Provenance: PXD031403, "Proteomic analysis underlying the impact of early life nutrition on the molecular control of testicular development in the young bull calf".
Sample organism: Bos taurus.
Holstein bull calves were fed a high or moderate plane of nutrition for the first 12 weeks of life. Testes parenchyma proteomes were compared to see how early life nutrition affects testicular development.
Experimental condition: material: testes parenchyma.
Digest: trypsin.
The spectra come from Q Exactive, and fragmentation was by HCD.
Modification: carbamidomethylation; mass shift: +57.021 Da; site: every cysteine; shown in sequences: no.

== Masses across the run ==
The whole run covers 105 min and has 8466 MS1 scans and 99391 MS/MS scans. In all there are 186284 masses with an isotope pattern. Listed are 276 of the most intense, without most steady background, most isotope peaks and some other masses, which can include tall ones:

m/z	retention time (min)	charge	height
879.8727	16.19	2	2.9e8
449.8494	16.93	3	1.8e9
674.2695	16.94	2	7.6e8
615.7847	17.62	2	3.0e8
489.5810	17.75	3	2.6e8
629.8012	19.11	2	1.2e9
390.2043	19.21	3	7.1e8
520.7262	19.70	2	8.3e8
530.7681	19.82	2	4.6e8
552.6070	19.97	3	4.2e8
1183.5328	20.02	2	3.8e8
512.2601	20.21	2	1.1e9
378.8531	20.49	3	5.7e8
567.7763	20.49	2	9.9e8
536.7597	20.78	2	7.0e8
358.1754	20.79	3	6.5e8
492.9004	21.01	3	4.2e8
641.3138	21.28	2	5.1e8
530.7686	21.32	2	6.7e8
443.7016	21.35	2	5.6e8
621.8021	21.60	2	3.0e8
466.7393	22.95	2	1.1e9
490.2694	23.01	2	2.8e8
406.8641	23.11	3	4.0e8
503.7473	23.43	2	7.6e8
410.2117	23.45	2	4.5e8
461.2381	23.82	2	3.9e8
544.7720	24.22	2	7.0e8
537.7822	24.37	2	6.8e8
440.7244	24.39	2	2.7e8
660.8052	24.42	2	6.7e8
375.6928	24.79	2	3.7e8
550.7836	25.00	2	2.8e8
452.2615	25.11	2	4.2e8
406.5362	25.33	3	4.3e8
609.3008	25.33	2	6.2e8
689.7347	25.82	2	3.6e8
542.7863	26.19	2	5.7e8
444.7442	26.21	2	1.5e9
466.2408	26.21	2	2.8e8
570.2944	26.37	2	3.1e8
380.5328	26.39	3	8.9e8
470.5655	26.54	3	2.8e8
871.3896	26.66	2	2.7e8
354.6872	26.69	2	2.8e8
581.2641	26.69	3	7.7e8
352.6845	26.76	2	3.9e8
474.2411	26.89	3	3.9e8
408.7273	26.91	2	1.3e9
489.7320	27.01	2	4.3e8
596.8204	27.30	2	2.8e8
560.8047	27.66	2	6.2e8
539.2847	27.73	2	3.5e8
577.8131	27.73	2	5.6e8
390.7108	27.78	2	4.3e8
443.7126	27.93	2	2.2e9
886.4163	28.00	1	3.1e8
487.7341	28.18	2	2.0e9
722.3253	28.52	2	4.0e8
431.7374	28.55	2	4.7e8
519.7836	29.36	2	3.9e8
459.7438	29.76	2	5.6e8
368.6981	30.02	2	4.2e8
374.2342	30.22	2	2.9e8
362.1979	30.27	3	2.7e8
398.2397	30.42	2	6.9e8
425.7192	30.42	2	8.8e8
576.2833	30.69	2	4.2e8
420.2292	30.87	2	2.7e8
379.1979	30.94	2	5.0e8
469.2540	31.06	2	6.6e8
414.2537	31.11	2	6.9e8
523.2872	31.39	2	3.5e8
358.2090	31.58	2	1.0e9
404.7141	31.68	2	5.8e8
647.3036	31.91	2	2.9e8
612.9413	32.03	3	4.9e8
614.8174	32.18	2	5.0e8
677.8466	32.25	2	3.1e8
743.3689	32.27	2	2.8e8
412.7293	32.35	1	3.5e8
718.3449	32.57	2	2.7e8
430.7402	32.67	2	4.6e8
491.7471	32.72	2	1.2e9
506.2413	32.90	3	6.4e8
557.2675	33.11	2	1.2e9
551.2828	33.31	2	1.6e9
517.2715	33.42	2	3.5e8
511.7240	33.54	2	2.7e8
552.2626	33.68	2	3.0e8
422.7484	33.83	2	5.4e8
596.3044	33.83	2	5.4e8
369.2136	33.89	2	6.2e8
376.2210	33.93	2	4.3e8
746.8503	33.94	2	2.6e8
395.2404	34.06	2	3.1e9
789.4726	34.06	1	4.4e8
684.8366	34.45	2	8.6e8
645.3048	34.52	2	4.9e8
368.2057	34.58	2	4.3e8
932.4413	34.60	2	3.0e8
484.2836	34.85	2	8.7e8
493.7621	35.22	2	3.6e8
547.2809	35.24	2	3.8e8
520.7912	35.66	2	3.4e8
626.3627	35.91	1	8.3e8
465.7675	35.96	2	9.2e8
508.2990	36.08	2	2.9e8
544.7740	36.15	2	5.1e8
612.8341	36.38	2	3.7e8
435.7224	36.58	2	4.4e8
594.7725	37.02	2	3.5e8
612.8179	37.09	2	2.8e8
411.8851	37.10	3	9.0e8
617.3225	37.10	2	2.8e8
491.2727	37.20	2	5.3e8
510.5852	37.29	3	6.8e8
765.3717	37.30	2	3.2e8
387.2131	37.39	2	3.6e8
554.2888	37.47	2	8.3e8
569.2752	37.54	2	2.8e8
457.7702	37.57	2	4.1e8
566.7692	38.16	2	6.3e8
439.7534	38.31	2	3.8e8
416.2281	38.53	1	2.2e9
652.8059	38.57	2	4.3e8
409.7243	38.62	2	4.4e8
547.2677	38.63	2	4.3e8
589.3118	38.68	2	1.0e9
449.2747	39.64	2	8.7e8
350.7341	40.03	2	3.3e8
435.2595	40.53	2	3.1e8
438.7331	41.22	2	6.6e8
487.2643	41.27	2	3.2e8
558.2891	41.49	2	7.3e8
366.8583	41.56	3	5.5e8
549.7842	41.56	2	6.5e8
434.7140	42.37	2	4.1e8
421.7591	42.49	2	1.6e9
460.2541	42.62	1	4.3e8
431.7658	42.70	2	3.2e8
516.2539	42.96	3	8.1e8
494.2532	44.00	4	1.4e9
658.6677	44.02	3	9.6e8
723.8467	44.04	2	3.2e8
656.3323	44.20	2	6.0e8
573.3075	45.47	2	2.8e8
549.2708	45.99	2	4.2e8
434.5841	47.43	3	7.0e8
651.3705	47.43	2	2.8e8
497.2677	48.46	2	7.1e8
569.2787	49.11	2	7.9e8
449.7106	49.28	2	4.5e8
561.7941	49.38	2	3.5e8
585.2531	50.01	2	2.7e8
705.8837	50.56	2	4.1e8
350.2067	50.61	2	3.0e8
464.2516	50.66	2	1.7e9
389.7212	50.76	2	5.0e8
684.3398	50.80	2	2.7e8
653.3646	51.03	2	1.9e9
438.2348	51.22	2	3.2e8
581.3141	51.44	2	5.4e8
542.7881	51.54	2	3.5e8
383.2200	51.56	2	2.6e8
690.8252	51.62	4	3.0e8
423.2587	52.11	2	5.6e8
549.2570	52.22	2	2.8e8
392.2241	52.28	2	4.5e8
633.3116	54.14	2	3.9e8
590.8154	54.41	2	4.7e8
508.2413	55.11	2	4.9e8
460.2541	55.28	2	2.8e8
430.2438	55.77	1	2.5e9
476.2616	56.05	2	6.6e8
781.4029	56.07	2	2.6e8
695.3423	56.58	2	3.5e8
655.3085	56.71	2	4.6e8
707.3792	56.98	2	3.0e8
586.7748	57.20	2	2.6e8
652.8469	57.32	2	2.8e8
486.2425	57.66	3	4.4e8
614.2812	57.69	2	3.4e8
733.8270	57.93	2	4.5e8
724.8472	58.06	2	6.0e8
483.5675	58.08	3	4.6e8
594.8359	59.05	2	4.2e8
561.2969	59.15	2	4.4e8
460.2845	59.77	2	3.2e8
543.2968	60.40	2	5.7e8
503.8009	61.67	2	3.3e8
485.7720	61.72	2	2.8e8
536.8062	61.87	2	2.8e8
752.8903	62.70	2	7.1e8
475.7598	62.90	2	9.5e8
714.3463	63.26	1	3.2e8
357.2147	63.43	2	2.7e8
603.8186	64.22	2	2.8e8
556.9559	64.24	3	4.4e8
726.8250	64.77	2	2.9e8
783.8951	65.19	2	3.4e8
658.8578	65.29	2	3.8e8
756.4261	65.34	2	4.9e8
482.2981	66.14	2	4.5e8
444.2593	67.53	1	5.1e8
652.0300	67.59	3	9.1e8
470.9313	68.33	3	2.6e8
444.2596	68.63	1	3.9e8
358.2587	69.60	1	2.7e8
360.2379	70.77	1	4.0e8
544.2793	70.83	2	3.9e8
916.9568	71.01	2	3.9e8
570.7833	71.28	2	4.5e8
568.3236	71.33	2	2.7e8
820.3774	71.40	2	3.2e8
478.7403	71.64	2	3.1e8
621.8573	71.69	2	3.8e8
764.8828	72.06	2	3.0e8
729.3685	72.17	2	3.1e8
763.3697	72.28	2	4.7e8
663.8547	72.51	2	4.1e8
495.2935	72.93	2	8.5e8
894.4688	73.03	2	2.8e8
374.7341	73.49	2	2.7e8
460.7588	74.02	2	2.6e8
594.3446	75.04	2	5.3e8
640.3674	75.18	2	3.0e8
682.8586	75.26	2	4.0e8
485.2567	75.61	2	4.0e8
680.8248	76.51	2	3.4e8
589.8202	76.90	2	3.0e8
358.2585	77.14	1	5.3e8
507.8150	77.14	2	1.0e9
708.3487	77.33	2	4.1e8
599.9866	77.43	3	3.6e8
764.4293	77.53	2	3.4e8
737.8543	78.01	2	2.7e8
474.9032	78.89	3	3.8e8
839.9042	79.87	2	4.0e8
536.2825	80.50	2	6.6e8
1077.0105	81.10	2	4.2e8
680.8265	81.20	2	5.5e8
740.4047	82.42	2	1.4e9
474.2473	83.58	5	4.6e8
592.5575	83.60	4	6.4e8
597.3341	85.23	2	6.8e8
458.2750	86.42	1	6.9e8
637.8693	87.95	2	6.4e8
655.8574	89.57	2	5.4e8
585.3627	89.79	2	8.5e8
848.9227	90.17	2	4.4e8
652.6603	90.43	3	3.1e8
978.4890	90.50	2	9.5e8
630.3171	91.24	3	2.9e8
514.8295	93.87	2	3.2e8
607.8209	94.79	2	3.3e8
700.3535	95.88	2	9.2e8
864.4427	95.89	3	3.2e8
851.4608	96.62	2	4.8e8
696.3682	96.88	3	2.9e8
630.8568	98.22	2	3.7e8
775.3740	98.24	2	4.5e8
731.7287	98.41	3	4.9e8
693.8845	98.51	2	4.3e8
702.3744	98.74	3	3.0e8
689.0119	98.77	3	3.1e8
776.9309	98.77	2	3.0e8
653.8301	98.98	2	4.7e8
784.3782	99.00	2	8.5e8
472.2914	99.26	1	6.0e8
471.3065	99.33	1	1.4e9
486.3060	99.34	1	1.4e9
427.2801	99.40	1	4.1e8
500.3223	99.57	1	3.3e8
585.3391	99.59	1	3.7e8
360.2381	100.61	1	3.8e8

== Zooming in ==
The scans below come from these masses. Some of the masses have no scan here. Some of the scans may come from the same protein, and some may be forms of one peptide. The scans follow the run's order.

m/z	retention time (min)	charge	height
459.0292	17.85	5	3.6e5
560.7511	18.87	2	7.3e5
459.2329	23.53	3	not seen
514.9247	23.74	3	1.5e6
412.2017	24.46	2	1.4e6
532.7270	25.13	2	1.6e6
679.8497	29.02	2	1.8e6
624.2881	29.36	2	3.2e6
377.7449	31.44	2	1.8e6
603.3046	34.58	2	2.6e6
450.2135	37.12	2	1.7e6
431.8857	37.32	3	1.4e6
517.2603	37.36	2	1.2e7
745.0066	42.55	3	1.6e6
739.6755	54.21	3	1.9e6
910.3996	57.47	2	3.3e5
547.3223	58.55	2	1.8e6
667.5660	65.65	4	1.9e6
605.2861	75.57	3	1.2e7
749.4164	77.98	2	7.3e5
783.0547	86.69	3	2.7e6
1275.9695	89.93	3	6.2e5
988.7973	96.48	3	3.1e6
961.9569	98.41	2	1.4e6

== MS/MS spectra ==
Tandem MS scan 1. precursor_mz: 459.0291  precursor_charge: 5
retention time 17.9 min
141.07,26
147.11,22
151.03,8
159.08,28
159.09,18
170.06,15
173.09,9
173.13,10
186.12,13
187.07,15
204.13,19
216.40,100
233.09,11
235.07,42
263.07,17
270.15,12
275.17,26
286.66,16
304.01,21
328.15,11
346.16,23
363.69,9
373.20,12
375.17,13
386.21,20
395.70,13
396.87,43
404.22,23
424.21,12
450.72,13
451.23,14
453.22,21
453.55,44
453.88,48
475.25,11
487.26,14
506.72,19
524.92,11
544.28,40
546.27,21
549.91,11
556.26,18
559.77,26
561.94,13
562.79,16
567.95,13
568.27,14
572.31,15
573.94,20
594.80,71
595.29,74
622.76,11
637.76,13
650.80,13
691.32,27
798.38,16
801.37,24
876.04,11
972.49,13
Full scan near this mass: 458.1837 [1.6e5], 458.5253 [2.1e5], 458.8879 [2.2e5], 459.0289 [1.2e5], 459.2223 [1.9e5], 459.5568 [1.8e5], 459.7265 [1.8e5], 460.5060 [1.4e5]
Peaks accounted for:
- y_1, 147.11
- a_2, 159.08
- y_2-H2O, 186.12
- b_2, 187.07
- y_2, 204.13
- y_3, 275.17
- y_6 2+, 286.66
- int AHH, 346.16
- y_4-H2O, 386.21
- y_4, 404.22
- b_8-H2O 2+, 451.23
- y_5, 475.25
- b_10 2+, 544.28
- y_6, 572.31
- b_16 3+, 573.94
Proposed sequence: EGKHEPLQPAAHHSAEPAEAGK
Assignment confidence: very likely
Source protein: Methyl-CpG-binding protein 2 (MECP2, A0AAA9RUJ0)

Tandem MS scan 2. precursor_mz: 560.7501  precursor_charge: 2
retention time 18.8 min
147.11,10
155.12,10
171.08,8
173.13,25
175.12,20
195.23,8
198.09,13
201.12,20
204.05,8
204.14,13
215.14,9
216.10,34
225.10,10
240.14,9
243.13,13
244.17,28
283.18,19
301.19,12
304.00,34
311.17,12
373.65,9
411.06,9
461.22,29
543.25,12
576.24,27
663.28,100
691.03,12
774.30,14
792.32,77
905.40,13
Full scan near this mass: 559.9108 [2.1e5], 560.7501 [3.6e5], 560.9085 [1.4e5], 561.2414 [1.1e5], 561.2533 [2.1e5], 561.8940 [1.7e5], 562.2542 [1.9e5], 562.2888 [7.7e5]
Peaks accounted for:
- y_1, 147.11
- int SL-CO, 173.13
- b_3-H2O, 198.09
- int SL, 201.12
- int LE-CO, 215.14
- b_3, 216.10
- int LE, 243.13
- y_2, 244.17
- b_4-H2O, 311.17
- y_4, 461.22
- y_5, 576.24
- y_6, 663.28
- y_7-H2O, 774.30
- y_7, 792.32
- y_8, 905.40
Proposed sequence: AGSLESDGCPK
Assignment confidence: near certain
Source protein: Methyl-CpG-binding protein 2 (MECP2, A0AAA9RUJ0)

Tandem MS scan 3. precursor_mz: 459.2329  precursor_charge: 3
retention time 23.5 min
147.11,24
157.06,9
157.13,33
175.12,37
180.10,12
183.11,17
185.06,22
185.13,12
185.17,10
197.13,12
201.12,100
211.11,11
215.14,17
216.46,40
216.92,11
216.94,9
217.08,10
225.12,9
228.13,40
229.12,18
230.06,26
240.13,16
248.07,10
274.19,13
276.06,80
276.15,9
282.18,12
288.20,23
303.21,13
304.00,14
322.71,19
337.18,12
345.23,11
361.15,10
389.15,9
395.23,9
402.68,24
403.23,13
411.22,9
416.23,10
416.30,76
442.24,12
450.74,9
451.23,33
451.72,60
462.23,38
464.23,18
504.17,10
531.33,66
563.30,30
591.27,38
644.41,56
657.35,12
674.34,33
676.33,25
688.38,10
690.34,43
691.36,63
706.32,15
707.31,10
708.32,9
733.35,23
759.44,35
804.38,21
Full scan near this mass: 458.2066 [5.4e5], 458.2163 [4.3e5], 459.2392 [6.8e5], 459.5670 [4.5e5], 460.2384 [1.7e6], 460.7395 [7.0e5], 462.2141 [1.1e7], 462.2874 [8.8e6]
Peaks accounted for: -
Proposed sequence: unidentified

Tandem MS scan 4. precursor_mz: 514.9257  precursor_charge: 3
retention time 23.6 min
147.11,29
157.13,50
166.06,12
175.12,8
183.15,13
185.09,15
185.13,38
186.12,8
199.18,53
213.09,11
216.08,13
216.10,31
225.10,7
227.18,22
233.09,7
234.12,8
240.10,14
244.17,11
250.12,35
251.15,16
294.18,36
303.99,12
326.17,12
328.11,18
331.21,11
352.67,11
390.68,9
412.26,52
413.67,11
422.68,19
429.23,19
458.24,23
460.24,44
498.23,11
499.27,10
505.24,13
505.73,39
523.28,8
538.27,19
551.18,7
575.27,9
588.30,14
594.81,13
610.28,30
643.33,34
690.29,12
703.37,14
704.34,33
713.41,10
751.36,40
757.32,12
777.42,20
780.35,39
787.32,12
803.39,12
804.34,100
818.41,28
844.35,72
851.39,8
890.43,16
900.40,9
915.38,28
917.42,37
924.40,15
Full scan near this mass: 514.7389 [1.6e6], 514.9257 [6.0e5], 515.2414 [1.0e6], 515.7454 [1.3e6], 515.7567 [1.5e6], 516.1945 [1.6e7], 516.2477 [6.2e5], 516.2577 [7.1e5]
Peaks accounted for:
- y_1, 147.11
- b_2-H2O, 240.10
- y_7 2+, 352.67
- y_13 3+, 429.23
- y_11 2+, 538.27
- y_12 2+, 594.81
- y_13 2+, 643.33
- y_7, 704.34
Proposed sequence: EQPLDAGKPGAACTK
Assignment confidence: very likely
Source protein: Transcription elongation factor A protein-like 4 (TCEAL4, A0AAA9TRF8)

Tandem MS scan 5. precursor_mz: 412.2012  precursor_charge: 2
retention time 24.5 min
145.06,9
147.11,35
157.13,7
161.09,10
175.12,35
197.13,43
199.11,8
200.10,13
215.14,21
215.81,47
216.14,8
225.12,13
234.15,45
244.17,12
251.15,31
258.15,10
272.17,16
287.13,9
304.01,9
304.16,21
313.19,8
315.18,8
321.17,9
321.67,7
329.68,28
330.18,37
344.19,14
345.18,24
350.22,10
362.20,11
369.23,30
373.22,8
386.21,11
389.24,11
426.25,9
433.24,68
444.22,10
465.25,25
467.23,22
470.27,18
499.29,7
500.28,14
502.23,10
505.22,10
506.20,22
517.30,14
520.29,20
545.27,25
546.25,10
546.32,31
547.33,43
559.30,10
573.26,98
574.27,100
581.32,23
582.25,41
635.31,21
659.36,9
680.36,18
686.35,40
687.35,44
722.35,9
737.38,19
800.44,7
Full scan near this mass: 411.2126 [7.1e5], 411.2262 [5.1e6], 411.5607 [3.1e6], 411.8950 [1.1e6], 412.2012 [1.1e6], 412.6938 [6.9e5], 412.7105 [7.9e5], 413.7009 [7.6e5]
Peaks accounted for:
- a_2, 161.09
- y_1, 175.12
- y_3, 373.22
- y_4, 520.29
- y_5, 635.31
- y_6, 722.35
Proposed sequence: TSDFPTR
Assignment confidence: likely
Source protein: ILDR2 protein (ILDR2, A6QPM5), if the peptide is right

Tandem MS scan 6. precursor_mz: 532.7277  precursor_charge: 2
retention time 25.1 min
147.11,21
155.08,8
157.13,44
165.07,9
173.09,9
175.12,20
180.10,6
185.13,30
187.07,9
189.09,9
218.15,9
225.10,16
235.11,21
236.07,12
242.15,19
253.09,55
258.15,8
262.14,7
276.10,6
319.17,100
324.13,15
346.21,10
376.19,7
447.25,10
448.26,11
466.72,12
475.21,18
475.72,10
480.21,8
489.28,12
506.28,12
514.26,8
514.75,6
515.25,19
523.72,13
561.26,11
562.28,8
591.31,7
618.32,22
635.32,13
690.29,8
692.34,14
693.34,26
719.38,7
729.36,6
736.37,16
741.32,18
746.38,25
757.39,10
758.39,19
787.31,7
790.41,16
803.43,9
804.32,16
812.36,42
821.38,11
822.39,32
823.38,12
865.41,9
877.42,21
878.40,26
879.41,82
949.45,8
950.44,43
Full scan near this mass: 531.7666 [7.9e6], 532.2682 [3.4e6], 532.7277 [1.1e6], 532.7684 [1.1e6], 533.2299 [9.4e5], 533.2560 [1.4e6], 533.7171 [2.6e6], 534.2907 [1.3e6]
Peaks accounted for:
- y_1, 147.11
- a_2, 225.10
- b_2, 253.09
- y_2, 262.14
- b_3, 324.13
- y_8 2+, 475.21
- y_4, 480.21
- p-H2O 2+, 523.72
- y_6, 741.32
- y_7, 812.36
Proposed sequence: DHAFNMSDK
Assignment confidence: near certain
Source protein: Motile sperm domain containing 2 (MOSPD2, A0AAA9T770)

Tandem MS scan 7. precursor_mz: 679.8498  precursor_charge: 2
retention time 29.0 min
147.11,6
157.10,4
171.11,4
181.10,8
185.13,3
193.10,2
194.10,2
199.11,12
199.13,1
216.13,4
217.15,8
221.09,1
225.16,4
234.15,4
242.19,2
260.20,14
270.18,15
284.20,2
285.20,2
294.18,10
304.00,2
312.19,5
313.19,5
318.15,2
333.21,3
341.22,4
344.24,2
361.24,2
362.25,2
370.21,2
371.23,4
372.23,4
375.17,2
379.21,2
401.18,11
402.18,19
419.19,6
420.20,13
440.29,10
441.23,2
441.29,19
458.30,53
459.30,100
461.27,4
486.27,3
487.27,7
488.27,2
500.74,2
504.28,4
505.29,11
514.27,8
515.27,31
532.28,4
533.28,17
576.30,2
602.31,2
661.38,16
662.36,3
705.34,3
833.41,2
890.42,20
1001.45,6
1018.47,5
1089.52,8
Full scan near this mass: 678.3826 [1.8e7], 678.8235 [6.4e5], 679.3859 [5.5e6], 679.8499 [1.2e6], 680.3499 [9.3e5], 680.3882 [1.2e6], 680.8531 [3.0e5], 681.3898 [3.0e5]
Peaks accounted for:
- y_1, 147.11
- b_2, 157.10
- y_2-H2O, 216.13
- y_2, 234.15
- a_3, 242.19
- b_3, 270.18
- y_3, 333.21
- b_4, 341.22
- y_5, 461.27
- y_10-H2O 2+, 500.74
- y_6, 576.30
- y_7, 705.34
- y_8, 833.41
- y_9, 890.42
- y_10-NH3, 1001.45
- y_10, 1018.47
- y_11, 1089.52
Proposed sequence: GVLAQGQEDGAVSK
Assignment confidence: near certain
Source protein: Regulatory factor X5 (RFX5, E1BGG6)

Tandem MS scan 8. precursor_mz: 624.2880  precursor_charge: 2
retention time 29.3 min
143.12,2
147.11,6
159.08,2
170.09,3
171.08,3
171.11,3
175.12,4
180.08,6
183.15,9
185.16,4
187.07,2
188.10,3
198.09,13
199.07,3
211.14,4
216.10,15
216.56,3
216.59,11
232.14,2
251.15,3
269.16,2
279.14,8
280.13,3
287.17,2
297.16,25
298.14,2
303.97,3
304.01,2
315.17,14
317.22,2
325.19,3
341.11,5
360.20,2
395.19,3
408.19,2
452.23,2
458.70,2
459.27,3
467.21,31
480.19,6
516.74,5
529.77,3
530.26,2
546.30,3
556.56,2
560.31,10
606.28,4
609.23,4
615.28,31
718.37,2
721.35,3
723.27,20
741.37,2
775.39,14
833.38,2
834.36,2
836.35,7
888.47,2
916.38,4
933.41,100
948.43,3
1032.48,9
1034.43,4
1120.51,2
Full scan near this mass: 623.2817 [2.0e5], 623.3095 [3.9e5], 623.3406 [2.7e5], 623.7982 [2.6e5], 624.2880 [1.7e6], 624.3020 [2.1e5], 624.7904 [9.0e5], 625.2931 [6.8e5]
Peaks accounted for: -
Proposed sequence: unassigned

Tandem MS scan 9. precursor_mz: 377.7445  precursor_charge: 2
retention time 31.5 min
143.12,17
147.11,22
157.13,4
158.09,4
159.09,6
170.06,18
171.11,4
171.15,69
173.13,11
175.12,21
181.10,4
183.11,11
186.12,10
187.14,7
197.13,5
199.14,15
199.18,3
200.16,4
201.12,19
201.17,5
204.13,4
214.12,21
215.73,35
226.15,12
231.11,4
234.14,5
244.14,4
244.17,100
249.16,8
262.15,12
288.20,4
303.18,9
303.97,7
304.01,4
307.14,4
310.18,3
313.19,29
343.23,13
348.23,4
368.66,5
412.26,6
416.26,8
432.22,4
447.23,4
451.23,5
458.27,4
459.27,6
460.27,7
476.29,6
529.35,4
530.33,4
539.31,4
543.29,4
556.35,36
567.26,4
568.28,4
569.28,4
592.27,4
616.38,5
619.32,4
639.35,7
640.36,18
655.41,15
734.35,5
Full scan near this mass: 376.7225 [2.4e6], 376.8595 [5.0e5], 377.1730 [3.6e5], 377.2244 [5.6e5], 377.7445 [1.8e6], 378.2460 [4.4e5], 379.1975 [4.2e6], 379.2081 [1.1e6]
Peaks accounted for:
- y_1, 147.11
- a_2, 171.15
- int VN-CO, 186.12
- int VP, 197.13
- b_2, 199.14
- int VN, 214.12
- y_2-H2O, 226.15
- y_2, 244.17
- b_3, 313.19
- y_3, 343.23
- b_4, 412.26
- y_5, 556.35
- y_6, 655.41
Proposed sequence: VVNVVPK
Assignment confidence: near certain
Source protein: Periphilin 1 (PPHLN1, F6Q6Z7)

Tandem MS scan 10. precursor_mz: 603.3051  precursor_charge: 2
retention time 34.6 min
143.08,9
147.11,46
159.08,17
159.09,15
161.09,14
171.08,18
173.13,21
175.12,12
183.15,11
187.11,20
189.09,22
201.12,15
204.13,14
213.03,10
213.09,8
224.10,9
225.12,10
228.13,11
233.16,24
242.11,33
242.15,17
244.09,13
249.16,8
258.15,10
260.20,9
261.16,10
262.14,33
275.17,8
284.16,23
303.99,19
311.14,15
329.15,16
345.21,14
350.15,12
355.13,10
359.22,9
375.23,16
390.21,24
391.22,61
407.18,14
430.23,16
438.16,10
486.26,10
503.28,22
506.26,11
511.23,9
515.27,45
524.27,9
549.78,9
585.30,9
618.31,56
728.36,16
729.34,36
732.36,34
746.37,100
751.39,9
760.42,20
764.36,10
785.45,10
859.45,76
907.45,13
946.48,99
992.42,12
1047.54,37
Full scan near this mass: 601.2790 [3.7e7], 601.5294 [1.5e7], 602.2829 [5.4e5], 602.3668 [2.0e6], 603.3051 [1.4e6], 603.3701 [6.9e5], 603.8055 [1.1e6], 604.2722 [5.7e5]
Peaks accounted for:
- y_1, 147.11
- b_2, 159.08
- int ST-CO, 161.09
- int ST-H2O, 171.08
- int SL-CO, 173.13
- int ST, 189.09
- int SL, 201.12
- b_3-H2O, 242.11
- int LQ, 242.15
- int QD, 244.09
- y_2, 262.14
- b_4-H2O, 329.15
- y_3, 375.23
- y_7 2+, 430.23
- y_4-NH3, 486.26
- y_4, 503.28
- y_9-H2O 2+, 515.27
- y_9 2+, 524.27
- y_5, 618.31
- y_6-H2O, 728.36
- y_6-NH3, 729.34
- y_6, 746.37
- y_7, 859.45
- y_8, 946.48
- y_9, 1047.54
Proposed sequence: ASTSLQDQLDK
Assignment confidence: near certain
Source protein: Double-stranded RNA-binding protein Staufen homolog 2 (STAU2, A0A3Q1M011)

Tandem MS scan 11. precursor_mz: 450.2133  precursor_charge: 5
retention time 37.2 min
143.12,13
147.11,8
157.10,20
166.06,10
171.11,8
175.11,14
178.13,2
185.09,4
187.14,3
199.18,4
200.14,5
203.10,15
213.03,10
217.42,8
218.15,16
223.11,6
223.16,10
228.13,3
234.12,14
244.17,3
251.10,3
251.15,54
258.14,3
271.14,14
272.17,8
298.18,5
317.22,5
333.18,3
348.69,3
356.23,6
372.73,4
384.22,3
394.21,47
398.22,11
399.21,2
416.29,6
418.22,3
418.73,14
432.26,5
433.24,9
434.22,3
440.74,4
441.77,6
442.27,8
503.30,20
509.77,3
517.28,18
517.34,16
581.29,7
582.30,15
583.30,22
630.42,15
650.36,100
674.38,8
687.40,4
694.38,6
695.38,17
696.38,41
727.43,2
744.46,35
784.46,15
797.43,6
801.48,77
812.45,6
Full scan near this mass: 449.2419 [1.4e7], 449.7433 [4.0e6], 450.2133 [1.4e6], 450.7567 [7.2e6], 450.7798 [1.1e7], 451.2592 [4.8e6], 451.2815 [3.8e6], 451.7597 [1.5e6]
Peaks accounted for: -
Proposed sequence: unidentified

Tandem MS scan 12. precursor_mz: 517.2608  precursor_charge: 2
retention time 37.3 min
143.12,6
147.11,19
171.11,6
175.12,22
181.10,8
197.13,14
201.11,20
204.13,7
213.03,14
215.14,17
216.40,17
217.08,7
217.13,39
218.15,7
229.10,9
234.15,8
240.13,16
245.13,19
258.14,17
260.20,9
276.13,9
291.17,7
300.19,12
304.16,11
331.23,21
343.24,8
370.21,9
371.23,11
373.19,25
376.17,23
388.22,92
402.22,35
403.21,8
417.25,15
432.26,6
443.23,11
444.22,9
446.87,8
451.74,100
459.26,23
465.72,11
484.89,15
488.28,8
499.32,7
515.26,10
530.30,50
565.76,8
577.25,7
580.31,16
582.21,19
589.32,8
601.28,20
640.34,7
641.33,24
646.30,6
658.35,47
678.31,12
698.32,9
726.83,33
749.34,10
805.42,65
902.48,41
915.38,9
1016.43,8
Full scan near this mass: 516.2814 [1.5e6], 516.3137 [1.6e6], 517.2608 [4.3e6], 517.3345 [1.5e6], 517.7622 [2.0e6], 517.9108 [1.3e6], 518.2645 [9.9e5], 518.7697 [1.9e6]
Peaks accounted for:
- y_1, 147.11
- a_2, 201.11
- int PF-CO, 217.13
- b_2, 229.10
- y_2, 234.15
- int AAP, 240.13
- int PF, 245.13
- int FQ, 276.13
- y_3, 291.17
- y_4-H2O, 370.21
- int PFQ, 373.19
- b_3, 376.17
- y_4, 388.22
- y_8 2+, 403.21
- y_9-NH3 2+, 443.23
- int PFQA, 444.22
- y_9 2+, 451.74
- y_5, 459.26
- int PFQAA, 515.26
- y_6, 530.30
- y_7-H2O, 640.34
- y_7-NH3, 641.33
- y_7, 658.35
- y_8, 805.42
- y_9, 902.48
Proposed sequence: MPFQAAPGSK
Assignment confidence: near certain
Source protein: Methyl-CpG-binding protein 2 (MECP2, A0AAA9RUJ0)

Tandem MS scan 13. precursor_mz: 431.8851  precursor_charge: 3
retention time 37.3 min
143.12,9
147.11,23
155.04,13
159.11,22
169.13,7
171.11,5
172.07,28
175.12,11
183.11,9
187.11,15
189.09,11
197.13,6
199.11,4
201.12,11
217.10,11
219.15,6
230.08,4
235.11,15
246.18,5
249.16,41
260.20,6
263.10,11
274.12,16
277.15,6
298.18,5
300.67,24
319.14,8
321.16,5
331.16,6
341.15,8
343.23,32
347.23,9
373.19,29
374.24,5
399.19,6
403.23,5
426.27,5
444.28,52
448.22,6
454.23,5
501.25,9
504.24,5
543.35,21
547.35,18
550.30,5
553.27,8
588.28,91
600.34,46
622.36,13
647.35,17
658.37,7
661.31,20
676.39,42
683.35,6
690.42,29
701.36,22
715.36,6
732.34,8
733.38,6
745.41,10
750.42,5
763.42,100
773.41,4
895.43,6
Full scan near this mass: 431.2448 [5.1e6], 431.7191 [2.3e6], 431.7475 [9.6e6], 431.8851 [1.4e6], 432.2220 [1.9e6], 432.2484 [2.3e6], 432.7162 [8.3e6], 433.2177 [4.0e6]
Peaks accounted for:
- y_1, 147.11
- a_2, 201.12
- y_9 2+, 448.22
- y_5, 553.27
- y_9, 895.43
Proposed sequence: EVGIGGDLGPHDK
Assignment confidence: toss-up
Source protein: Regulatory factor X5 (RFX5, E1BGG6), if the peptide is right
Probably mixed in: VSESLSLK [z=2] - b_2 187.11, y_2 260.20, y_3 347.23, y_5 547.35, y_6 676.39, y_7 763.42

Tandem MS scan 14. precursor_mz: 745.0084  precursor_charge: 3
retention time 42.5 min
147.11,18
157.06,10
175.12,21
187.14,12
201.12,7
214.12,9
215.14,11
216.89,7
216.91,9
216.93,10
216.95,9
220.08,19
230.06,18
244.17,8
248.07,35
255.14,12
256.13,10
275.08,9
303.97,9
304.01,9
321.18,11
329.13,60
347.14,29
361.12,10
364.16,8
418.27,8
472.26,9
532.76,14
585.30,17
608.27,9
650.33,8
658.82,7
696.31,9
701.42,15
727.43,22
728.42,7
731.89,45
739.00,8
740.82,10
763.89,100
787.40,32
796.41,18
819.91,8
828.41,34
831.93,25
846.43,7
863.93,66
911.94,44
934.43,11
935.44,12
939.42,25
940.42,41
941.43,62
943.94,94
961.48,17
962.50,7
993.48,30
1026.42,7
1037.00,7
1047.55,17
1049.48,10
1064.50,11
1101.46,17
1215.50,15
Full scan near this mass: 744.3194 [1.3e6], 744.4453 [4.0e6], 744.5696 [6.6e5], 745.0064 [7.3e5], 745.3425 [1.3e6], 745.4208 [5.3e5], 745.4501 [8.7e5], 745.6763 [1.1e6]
Peaks accounted for:
- y_1, 175.12
- int TV, 201.12
- a_2, 220.08
- b_2-H2O, 230.06
- b_2, 248.07
- b_3-H2O, 329.13
- b_3, 347.14
- int CAE, 361.12
- y_10 2+, 585.30
- y_11 2+, 658.82
- y_13-CH4SO 2+, 731.89
- p-H2O 3+, 739.00
- y_13 2+, 763.89
- y_14-CH4SO 2+, 796.41
- y_14 2+, 828.41
- y_15-CH4SO 2+, 831.93
- y_15 2+, 863.93
- y_16-CH4SO 2+, 911.94
- y_16 2+, 943.94
- y_17-CH4SO 2+, 961.48
- y_17 2+, 993.48
- y_18 2+, 1037.00
Proposed sequence: CSVCAEPIM[Oxidation]PEPGREETVR
Assignment confidence: near certain
Source protein: Zyxin (ZYX, F6PUM3)

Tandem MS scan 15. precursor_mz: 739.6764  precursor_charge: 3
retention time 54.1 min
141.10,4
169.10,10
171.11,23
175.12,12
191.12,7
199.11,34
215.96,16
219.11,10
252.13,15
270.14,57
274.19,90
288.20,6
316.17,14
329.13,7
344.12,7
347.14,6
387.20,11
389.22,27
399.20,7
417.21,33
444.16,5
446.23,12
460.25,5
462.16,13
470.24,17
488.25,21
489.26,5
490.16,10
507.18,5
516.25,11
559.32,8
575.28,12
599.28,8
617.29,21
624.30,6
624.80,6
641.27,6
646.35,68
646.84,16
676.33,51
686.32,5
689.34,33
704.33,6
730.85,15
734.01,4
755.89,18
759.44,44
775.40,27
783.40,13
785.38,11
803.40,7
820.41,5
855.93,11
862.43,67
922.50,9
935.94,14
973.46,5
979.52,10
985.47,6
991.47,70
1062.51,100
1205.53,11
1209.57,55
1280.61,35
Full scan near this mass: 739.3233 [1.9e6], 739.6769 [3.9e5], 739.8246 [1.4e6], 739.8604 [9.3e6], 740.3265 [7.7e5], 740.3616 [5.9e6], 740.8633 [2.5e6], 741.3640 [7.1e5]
Relative to scan 14, this peptide measures about 16.00 Da lighter. Shared peaks include that scan's b_3 and y_1. Moved by the same mass, divided by the ion's charge: scan 14's y_13 2+ to 755.89, y_14 2+ to 820.41, y_15 2+ to 855.93, y_16 2+ to 935.94, y_17 2+ to 985.47.
Peaks accounted for:
- y_1, 175.12
- y_2, 274.19
- b_3-H2O, 329.13
- b_3, 347.14
- y_16 3+, 624.30
- y_13 2+, 755.89
- y_14 2+, 820.41
- y_15 2+, 855.93
- y_16 2+, 935.94
- y_17 2+, 985.47
Proposed sequence: CSVCAEPIMPEPGREETVR
Assignment confidence: very likely
Source protein: Zyxin (ZYX, F6PUM3)
Probably mixed in: TPAFAESVTEGDVR [z=2] - b_2 199.11, b_3 270.14, y_3 389.22, b_4 417.21, y_4 446.23, b_5 488.25, y_5 575.28, b_6 617.29, y_6 676.33, b_7 704.33, y_7 775.40, y_8 862.43, y_9 991.47, y_10 1062.51, b_12 1205.53, y_11 1209.57, y_12 1280.61

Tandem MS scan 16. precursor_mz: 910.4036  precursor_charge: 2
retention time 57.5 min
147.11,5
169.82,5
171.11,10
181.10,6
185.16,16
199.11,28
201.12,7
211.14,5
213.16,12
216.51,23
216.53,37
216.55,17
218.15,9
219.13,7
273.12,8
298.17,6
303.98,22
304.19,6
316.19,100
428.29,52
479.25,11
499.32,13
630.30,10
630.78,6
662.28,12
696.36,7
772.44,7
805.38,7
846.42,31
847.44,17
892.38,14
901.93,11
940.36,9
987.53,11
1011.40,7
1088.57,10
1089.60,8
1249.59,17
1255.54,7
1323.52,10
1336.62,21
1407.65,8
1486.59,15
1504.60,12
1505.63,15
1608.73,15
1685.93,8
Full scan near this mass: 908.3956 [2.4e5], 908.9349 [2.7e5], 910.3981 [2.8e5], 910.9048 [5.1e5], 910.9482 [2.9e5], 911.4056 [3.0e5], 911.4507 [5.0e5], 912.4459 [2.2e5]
Peaks accounted for:
- y_2-H2O, 201.12
- y_2, 219.13
- y_3-H2O, 298.17
- y_3, 316.19
- y_4, 479.25
- b_13-H2O 2+, 662.28
- b_8, 940.36
- b_9, 1011.40
- b_13-H2O, 1323.52
- b_14-H2O, 1486.59
- b_14, 1504.60
Proposed sequence: DQNN[Deamidated]HCGIATAASYPTV
Assignment confidence: long shot
Also possible: DQN[Deamidated]NHCGIATAASYPTV (long shot); DQ[Deamidated]NNHCGIATAASYPTV (long shot)
Same sequence; the site is what is uncertain.
Source protein: Procathepsin L (CTSL, P25975) (or a close relative)

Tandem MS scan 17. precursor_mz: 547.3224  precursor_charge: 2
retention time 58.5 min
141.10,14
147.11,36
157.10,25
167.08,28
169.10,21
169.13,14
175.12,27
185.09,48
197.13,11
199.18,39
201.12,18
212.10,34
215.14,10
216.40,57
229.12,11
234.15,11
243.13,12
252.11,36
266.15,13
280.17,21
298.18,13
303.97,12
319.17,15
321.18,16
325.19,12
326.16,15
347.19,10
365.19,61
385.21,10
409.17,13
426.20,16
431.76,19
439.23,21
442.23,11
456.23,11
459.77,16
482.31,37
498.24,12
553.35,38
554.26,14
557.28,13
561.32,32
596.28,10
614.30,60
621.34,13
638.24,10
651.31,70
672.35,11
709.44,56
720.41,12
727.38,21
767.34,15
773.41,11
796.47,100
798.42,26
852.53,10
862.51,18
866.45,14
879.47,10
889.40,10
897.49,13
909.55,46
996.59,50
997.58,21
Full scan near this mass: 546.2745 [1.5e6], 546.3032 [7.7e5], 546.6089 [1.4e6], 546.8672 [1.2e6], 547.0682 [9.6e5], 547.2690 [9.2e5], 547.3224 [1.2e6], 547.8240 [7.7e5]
Peaks accounted for:
- a_2, 157.10
- b_2-H2O, 167.08
- y_1, 175.12
- b_2, 185.09
- b_3-H2O, 280.17
- b_3, 298.18
- int GVAP, 325.19
- b_4, 385.21
- b_5, 442.23
- y_4, 482.31
- y_5, 553.35
- y_7, 709.44
- y_8, 796.47
- y_9, 909.55
- y_10, 996.59
Proposed sequence: PSLSGVAPLPR
Assignment confidence: very likely
Source protein: Host cell factor 1 (HCFC1, E1BGF3)
Probably mixed in: NHLPVPNVDPDTYR [z=3] - b_2 252.11, b_3 365.19, y_3 439.23, y_4 554.26, b_5 561.32, y_5 651.31

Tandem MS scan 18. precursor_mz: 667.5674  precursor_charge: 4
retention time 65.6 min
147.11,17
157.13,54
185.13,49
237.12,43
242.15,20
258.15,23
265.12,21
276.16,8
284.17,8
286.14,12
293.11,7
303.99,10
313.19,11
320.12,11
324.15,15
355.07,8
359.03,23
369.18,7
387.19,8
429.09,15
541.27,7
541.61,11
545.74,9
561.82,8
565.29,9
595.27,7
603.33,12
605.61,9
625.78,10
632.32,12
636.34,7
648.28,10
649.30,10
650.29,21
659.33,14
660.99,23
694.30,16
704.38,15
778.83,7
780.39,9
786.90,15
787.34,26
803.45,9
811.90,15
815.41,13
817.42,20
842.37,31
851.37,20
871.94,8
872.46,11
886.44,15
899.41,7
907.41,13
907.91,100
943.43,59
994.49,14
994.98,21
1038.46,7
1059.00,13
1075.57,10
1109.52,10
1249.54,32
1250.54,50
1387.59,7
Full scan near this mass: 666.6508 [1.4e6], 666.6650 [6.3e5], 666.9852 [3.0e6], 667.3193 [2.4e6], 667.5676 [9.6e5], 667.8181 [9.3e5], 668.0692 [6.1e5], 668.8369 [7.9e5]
Peaks accounted for:
- y_1, 147.11
- a_3, 258.15
- y_2, 284.17
- b_3, 286.14
- b_4-H2O, 369.18
- b_4, 387.19
- y_14 2+, 786.90
- y_16 2+, 886.44
- y_18 2+, 994.49
- y_18 2+ 13C, 994.98
- y_19 2+, 1059.00
Proposed sequence: DGITYEDTAQSYGHDTIGM[Oxidation]VVIHK at M+1
Assignment confidence: very likely
Source protein: N(4)-(Beta-N-acetylglucosaminyl)-L-asparaginase (AGA, F1MGY9)

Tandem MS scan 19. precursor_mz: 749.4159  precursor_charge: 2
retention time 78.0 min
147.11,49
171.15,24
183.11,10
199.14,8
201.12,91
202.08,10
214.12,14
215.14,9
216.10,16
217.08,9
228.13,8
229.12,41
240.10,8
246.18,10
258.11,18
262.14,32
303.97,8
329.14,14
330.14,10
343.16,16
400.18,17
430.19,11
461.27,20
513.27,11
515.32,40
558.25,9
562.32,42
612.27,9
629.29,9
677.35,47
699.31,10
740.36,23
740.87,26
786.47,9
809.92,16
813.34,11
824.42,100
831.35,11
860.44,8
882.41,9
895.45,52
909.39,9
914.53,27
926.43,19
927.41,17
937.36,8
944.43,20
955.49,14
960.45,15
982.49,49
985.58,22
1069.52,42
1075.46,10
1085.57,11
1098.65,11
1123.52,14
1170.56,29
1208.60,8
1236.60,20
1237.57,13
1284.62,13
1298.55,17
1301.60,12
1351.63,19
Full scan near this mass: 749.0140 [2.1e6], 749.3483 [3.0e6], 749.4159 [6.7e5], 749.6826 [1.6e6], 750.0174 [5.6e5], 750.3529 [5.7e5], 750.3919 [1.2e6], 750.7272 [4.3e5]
Peaks accounted for:
- y_1, 147.11
- b_3-H2O, 240.10
- b_3, 258.11
- b_4, 329.14
- b_5, 400.18
- b_6, 513.27
- y_5, 515.32
- y_8, 786.47
- y_10, 914.53
- y_11, 985.58
- y_12, 1098.65
Proposed sequence: DAAAALAGASALPGLTK
Assignment confidence: near certain
Source protein: Integrator complex subunit 1 (INTS1, A0AAA9TV32)

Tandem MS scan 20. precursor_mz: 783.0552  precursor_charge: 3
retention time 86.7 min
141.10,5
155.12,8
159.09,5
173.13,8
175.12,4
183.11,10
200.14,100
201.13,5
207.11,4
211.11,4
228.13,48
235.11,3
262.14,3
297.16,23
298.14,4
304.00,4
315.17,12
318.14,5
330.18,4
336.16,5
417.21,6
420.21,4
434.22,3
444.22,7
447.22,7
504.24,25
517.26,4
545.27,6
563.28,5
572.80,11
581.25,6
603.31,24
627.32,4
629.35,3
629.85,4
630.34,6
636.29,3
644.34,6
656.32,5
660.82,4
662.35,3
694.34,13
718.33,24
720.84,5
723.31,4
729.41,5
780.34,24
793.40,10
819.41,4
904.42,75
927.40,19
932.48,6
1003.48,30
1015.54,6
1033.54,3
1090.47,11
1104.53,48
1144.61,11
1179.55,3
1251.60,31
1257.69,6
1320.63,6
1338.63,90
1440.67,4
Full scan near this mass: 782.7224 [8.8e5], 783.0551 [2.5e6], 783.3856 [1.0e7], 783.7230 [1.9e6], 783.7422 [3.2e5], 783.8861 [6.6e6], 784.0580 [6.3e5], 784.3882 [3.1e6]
Peaks accounted for:
- y_3-H2O, 315.17
- y_4, 420.21
- b_11 2+, 572.80
- b_12 2+, 629.35
- b_12 2+ 13C, 629.85
- y_6, 636.29
- y_7, 723.31
- y_8, 780.34
- y_9, 927.40
- b_10, 1015.54
- y_10, 1090.47
- b_11, 1144.61
- b_12, 1257.69
Proposed sequence: GPLLHISPAEELYFGSTDSGEK
Assignment confidence: very likely
Source protein: Motile sperm domain containing 2 (MOSPD2, A0AAA9T770)
Probably mixed in: NISFTVWDVGGQDK [z=2] - b_2 228.13, y_2 262.14, y_4 447.22, y_5 504.24, b_5 563.28, y_6 603.31, b_6 662.35, y_8 904.42, y_9 1003.48, y_10 1104.53, y_11 1251.60, y_12 1338.63

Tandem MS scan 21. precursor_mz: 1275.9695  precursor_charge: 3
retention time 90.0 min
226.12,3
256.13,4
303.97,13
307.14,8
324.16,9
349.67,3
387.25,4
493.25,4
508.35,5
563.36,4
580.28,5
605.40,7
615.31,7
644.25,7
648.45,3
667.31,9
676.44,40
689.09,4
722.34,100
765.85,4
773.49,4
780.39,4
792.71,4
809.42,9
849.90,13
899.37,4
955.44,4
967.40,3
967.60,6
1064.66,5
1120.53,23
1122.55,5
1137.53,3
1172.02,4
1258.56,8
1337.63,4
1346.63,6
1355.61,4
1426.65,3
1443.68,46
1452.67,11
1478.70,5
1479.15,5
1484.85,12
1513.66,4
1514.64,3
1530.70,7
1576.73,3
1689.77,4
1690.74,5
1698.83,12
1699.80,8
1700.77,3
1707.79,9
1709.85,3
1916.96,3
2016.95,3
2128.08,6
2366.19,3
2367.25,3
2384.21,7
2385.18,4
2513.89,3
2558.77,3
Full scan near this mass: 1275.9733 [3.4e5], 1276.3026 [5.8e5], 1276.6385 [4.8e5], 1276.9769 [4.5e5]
Peaks accounted for:
- int PQ, 226.12
- int PAS, 256.13
- y_2, 307.14
- int PPE, 324.16
- y_4, 493.25
- b_6, 563.36
- y_5, 580.28
- int PAPLLL, 605.40
- int PPPPPE, 615.31
- int PQSSED, 644.25
- a_7, 648.45
- y_6, 667.31
- b_7, 676.44
- y_13 2+, 722.34
- y_14 2+, 765.85
- b_8, 773.49
- y_7, 780.39
- y_16 2+, 849.90
- b_10, 967.60
- b_11, 1064.66
- y_10, 1120.53
- y_12, 1346.63
- y_13-NH3, 1426.65
- y_13, 1443.68
- y_28 2+, 1478.70
- b_15, 1484.85
- y_14-NH3, 1513.66
- y_14, 1530.70
- y_16, 1698.83
- b_21, 2128.08
- b_24-NH3, 2366.19
Proposed sequence: APAPLLLPPPPPPPEPQSSEDPASPPEPQDLSSSVCK
Assignment confidence: very likely
Source protein: Methyl-CpG-binding protein 2 (MECP2, A0AAA9RUJ0)

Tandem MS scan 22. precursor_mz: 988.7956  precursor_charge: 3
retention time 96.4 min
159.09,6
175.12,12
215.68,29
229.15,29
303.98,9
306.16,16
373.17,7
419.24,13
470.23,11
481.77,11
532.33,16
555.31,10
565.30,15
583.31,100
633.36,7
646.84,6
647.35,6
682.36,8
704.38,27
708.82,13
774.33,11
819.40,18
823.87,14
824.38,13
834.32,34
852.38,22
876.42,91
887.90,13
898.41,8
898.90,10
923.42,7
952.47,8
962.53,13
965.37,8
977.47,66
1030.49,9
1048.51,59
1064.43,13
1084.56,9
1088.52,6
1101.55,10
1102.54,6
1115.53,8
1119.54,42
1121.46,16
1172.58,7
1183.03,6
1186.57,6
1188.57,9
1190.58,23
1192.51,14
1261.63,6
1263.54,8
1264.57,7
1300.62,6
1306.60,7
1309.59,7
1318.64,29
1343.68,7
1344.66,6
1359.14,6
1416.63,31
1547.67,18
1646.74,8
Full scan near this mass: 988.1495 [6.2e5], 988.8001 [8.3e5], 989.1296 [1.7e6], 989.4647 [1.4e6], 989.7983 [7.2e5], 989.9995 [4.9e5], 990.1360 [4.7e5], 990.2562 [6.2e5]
Peaks accounted for:
- y_1, 175.12
- y_2, 306.16
- b_4, 373.17
- y_3, 419.24
- b_5, 470.23
- y_4, 532.33
- a_6, 555.31
- b_6-H2O, 565.30
- b_6, 583.31
- y_5, 647.35
- y_6, 704.38
- y_7, 819.40
- y_8, 876.42
- b_11, 952.47
- y_9, 977.47
- y_10-H2O, 1030.49
- y_10, 1048.51
- b_12, 1115.53
- y_11, 1119.54
- y_12-H2O, 1172.58
- y_25-NH3 2+, 1183.03
- b_13, 1186.57
- y_12, 1190.58
- y_13, 1261.63
- y_14-H2O, 1300.62
- y_14, 1318.64
- b_15, 1416.63
- b_16, 1547.67
- b_17, 1646.74
Proposed sequence: IGDSPIPGSGAYADDMVGAAAATGDGDILMR
Assignment confidence: near certain
Source protein: N(4)-(Beta-N-acetylglucosaminyl)-L-asparaginase (AGA, F1MGY9)

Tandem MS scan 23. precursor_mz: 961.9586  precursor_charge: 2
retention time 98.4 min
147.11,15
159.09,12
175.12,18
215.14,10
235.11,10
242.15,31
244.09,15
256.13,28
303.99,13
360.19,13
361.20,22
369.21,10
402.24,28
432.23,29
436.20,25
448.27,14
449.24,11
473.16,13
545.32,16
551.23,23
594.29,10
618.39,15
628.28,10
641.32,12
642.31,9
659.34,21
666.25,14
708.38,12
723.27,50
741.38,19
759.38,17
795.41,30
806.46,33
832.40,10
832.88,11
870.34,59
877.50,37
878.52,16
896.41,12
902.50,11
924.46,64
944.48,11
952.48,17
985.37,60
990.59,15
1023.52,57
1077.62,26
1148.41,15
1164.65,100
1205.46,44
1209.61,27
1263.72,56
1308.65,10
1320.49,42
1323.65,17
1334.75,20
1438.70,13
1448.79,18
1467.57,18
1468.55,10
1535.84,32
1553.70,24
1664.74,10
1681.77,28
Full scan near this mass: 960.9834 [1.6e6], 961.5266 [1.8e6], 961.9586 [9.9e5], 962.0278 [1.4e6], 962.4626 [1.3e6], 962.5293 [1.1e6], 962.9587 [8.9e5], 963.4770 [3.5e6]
Peaks accounted for:
- imm(W), 159.09
- y_1, 175.12
- b_2, 242.15
- y_2, 361.20
- y_3, 432.23
- int QDDN, 473.16
- y_4, 545.32
- y_5, 708.38
- y_6, 795.41
- y_14-H2O 2+, 896.41
- y_7, 924.46
- y_8, 1023.52
- y_9, 1209.61
- y_10, 1323.65
- y_12, 1553.70
- y_13-NH3, 1664.74
- y_13, 1681.77
Proposed sequence: LQQDDNWVESYLAWR
Assignment confidence: near certain
Source protein: Motile sperm domain containing 2 (MOSPD2, A0AAA9T770)
Probably mixed in: ATTLSNAVSSLASTGLSLTK [z=2] - y_1 147.11, y_4 448.27, b_7 659.34, y_8 806.46, y_9 877.50, y_10 990.59, y_11 1077.62, y_12 1164.65, y_13 1263.72, y_14 1334.75, y_15 1448.79, y_16 1535.84

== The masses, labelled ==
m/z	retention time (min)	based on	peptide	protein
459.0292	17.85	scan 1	EGKHEPLQPAAHHSAEPAEAGK	MECP2
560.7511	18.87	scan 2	AGSLESDGCPK	MECP2
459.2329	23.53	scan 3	unknown	-
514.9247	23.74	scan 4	EQPLDAGKPGAACTK	TCEAL4
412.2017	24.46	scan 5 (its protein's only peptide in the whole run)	TSDFPTR (uncertain)	ILDR2, if the peptide is right (rests on one peptide)
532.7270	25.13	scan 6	DHAFNMSDK	MOSPD2
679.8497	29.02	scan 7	GVLAQGQEDGAVSK	RFX5
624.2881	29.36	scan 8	unknown	-
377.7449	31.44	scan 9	VVNVVPK	PPHLN1
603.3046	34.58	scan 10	ASTSLQDQLDK	STAU2
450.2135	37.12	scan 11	unknown	-
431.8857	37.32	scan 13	EVGIGGDLGPHDK (uncertain)	RFX5, if the peptide is right
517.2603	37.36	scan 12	MPFQAAPGSK	MECP2
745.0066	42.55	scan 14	CSVCAEPIM[Oxidation]PEPGREETVR	ZYX
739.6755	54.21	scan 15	CSVCAEPIMPEPGREETVR	ZYX
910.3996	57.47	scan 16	DQNN[Deamidated]HCGIATAASYPTV (site uncertain)	CTSL (or a close relative)
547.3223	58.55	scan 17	PSLSGVAPLPR	HCFC1
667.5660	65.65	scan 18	DGITYEDTAQSYGHDTIGM[Oxidation]VVIHK at M+1	AGA
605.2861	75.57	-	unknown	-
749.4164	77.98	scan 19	DAAAALAGASALPGLTK	INTS1
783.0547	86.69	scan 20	GPLLHISPAEELYFGSTDSGEK	MOSPD2
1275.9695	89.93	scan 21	APAPLLLPPPPPPPEPQSSEDPASPPEPQDLSSSVCK	MECP2
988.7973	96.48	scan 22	IGDSPIPGSGAYADDMVGAAAATGDGDILMR	AGA
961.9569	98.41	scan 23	LQQDDNWVESYLAWR	MOSPD2

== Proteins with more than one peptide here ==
- Scans 1, 2, 12 and 21: 4 peptides of Methyl-CpG-binding protein 2 (MECP2, A0AAA9RUJ0). These scans cover residues 52-73, 236-245, 390-426 and 433-443 of its 498 residues.
- Scans 6, 20 and 23: 3 peptides of Motile sperm domain containing 2 (MOSPD2, A0AAA9T770). These scans cover residues 46-60, 331-352 and 524-532 of its 585 residues.
- Scans 18 and 22: 2 peptides of N(4)-(Beta-N-acetylglucosaminyl)-L-asparaginase (AGA, F1MGY9). These scans cover residues 191-214 and 235-265 of its 346 residues.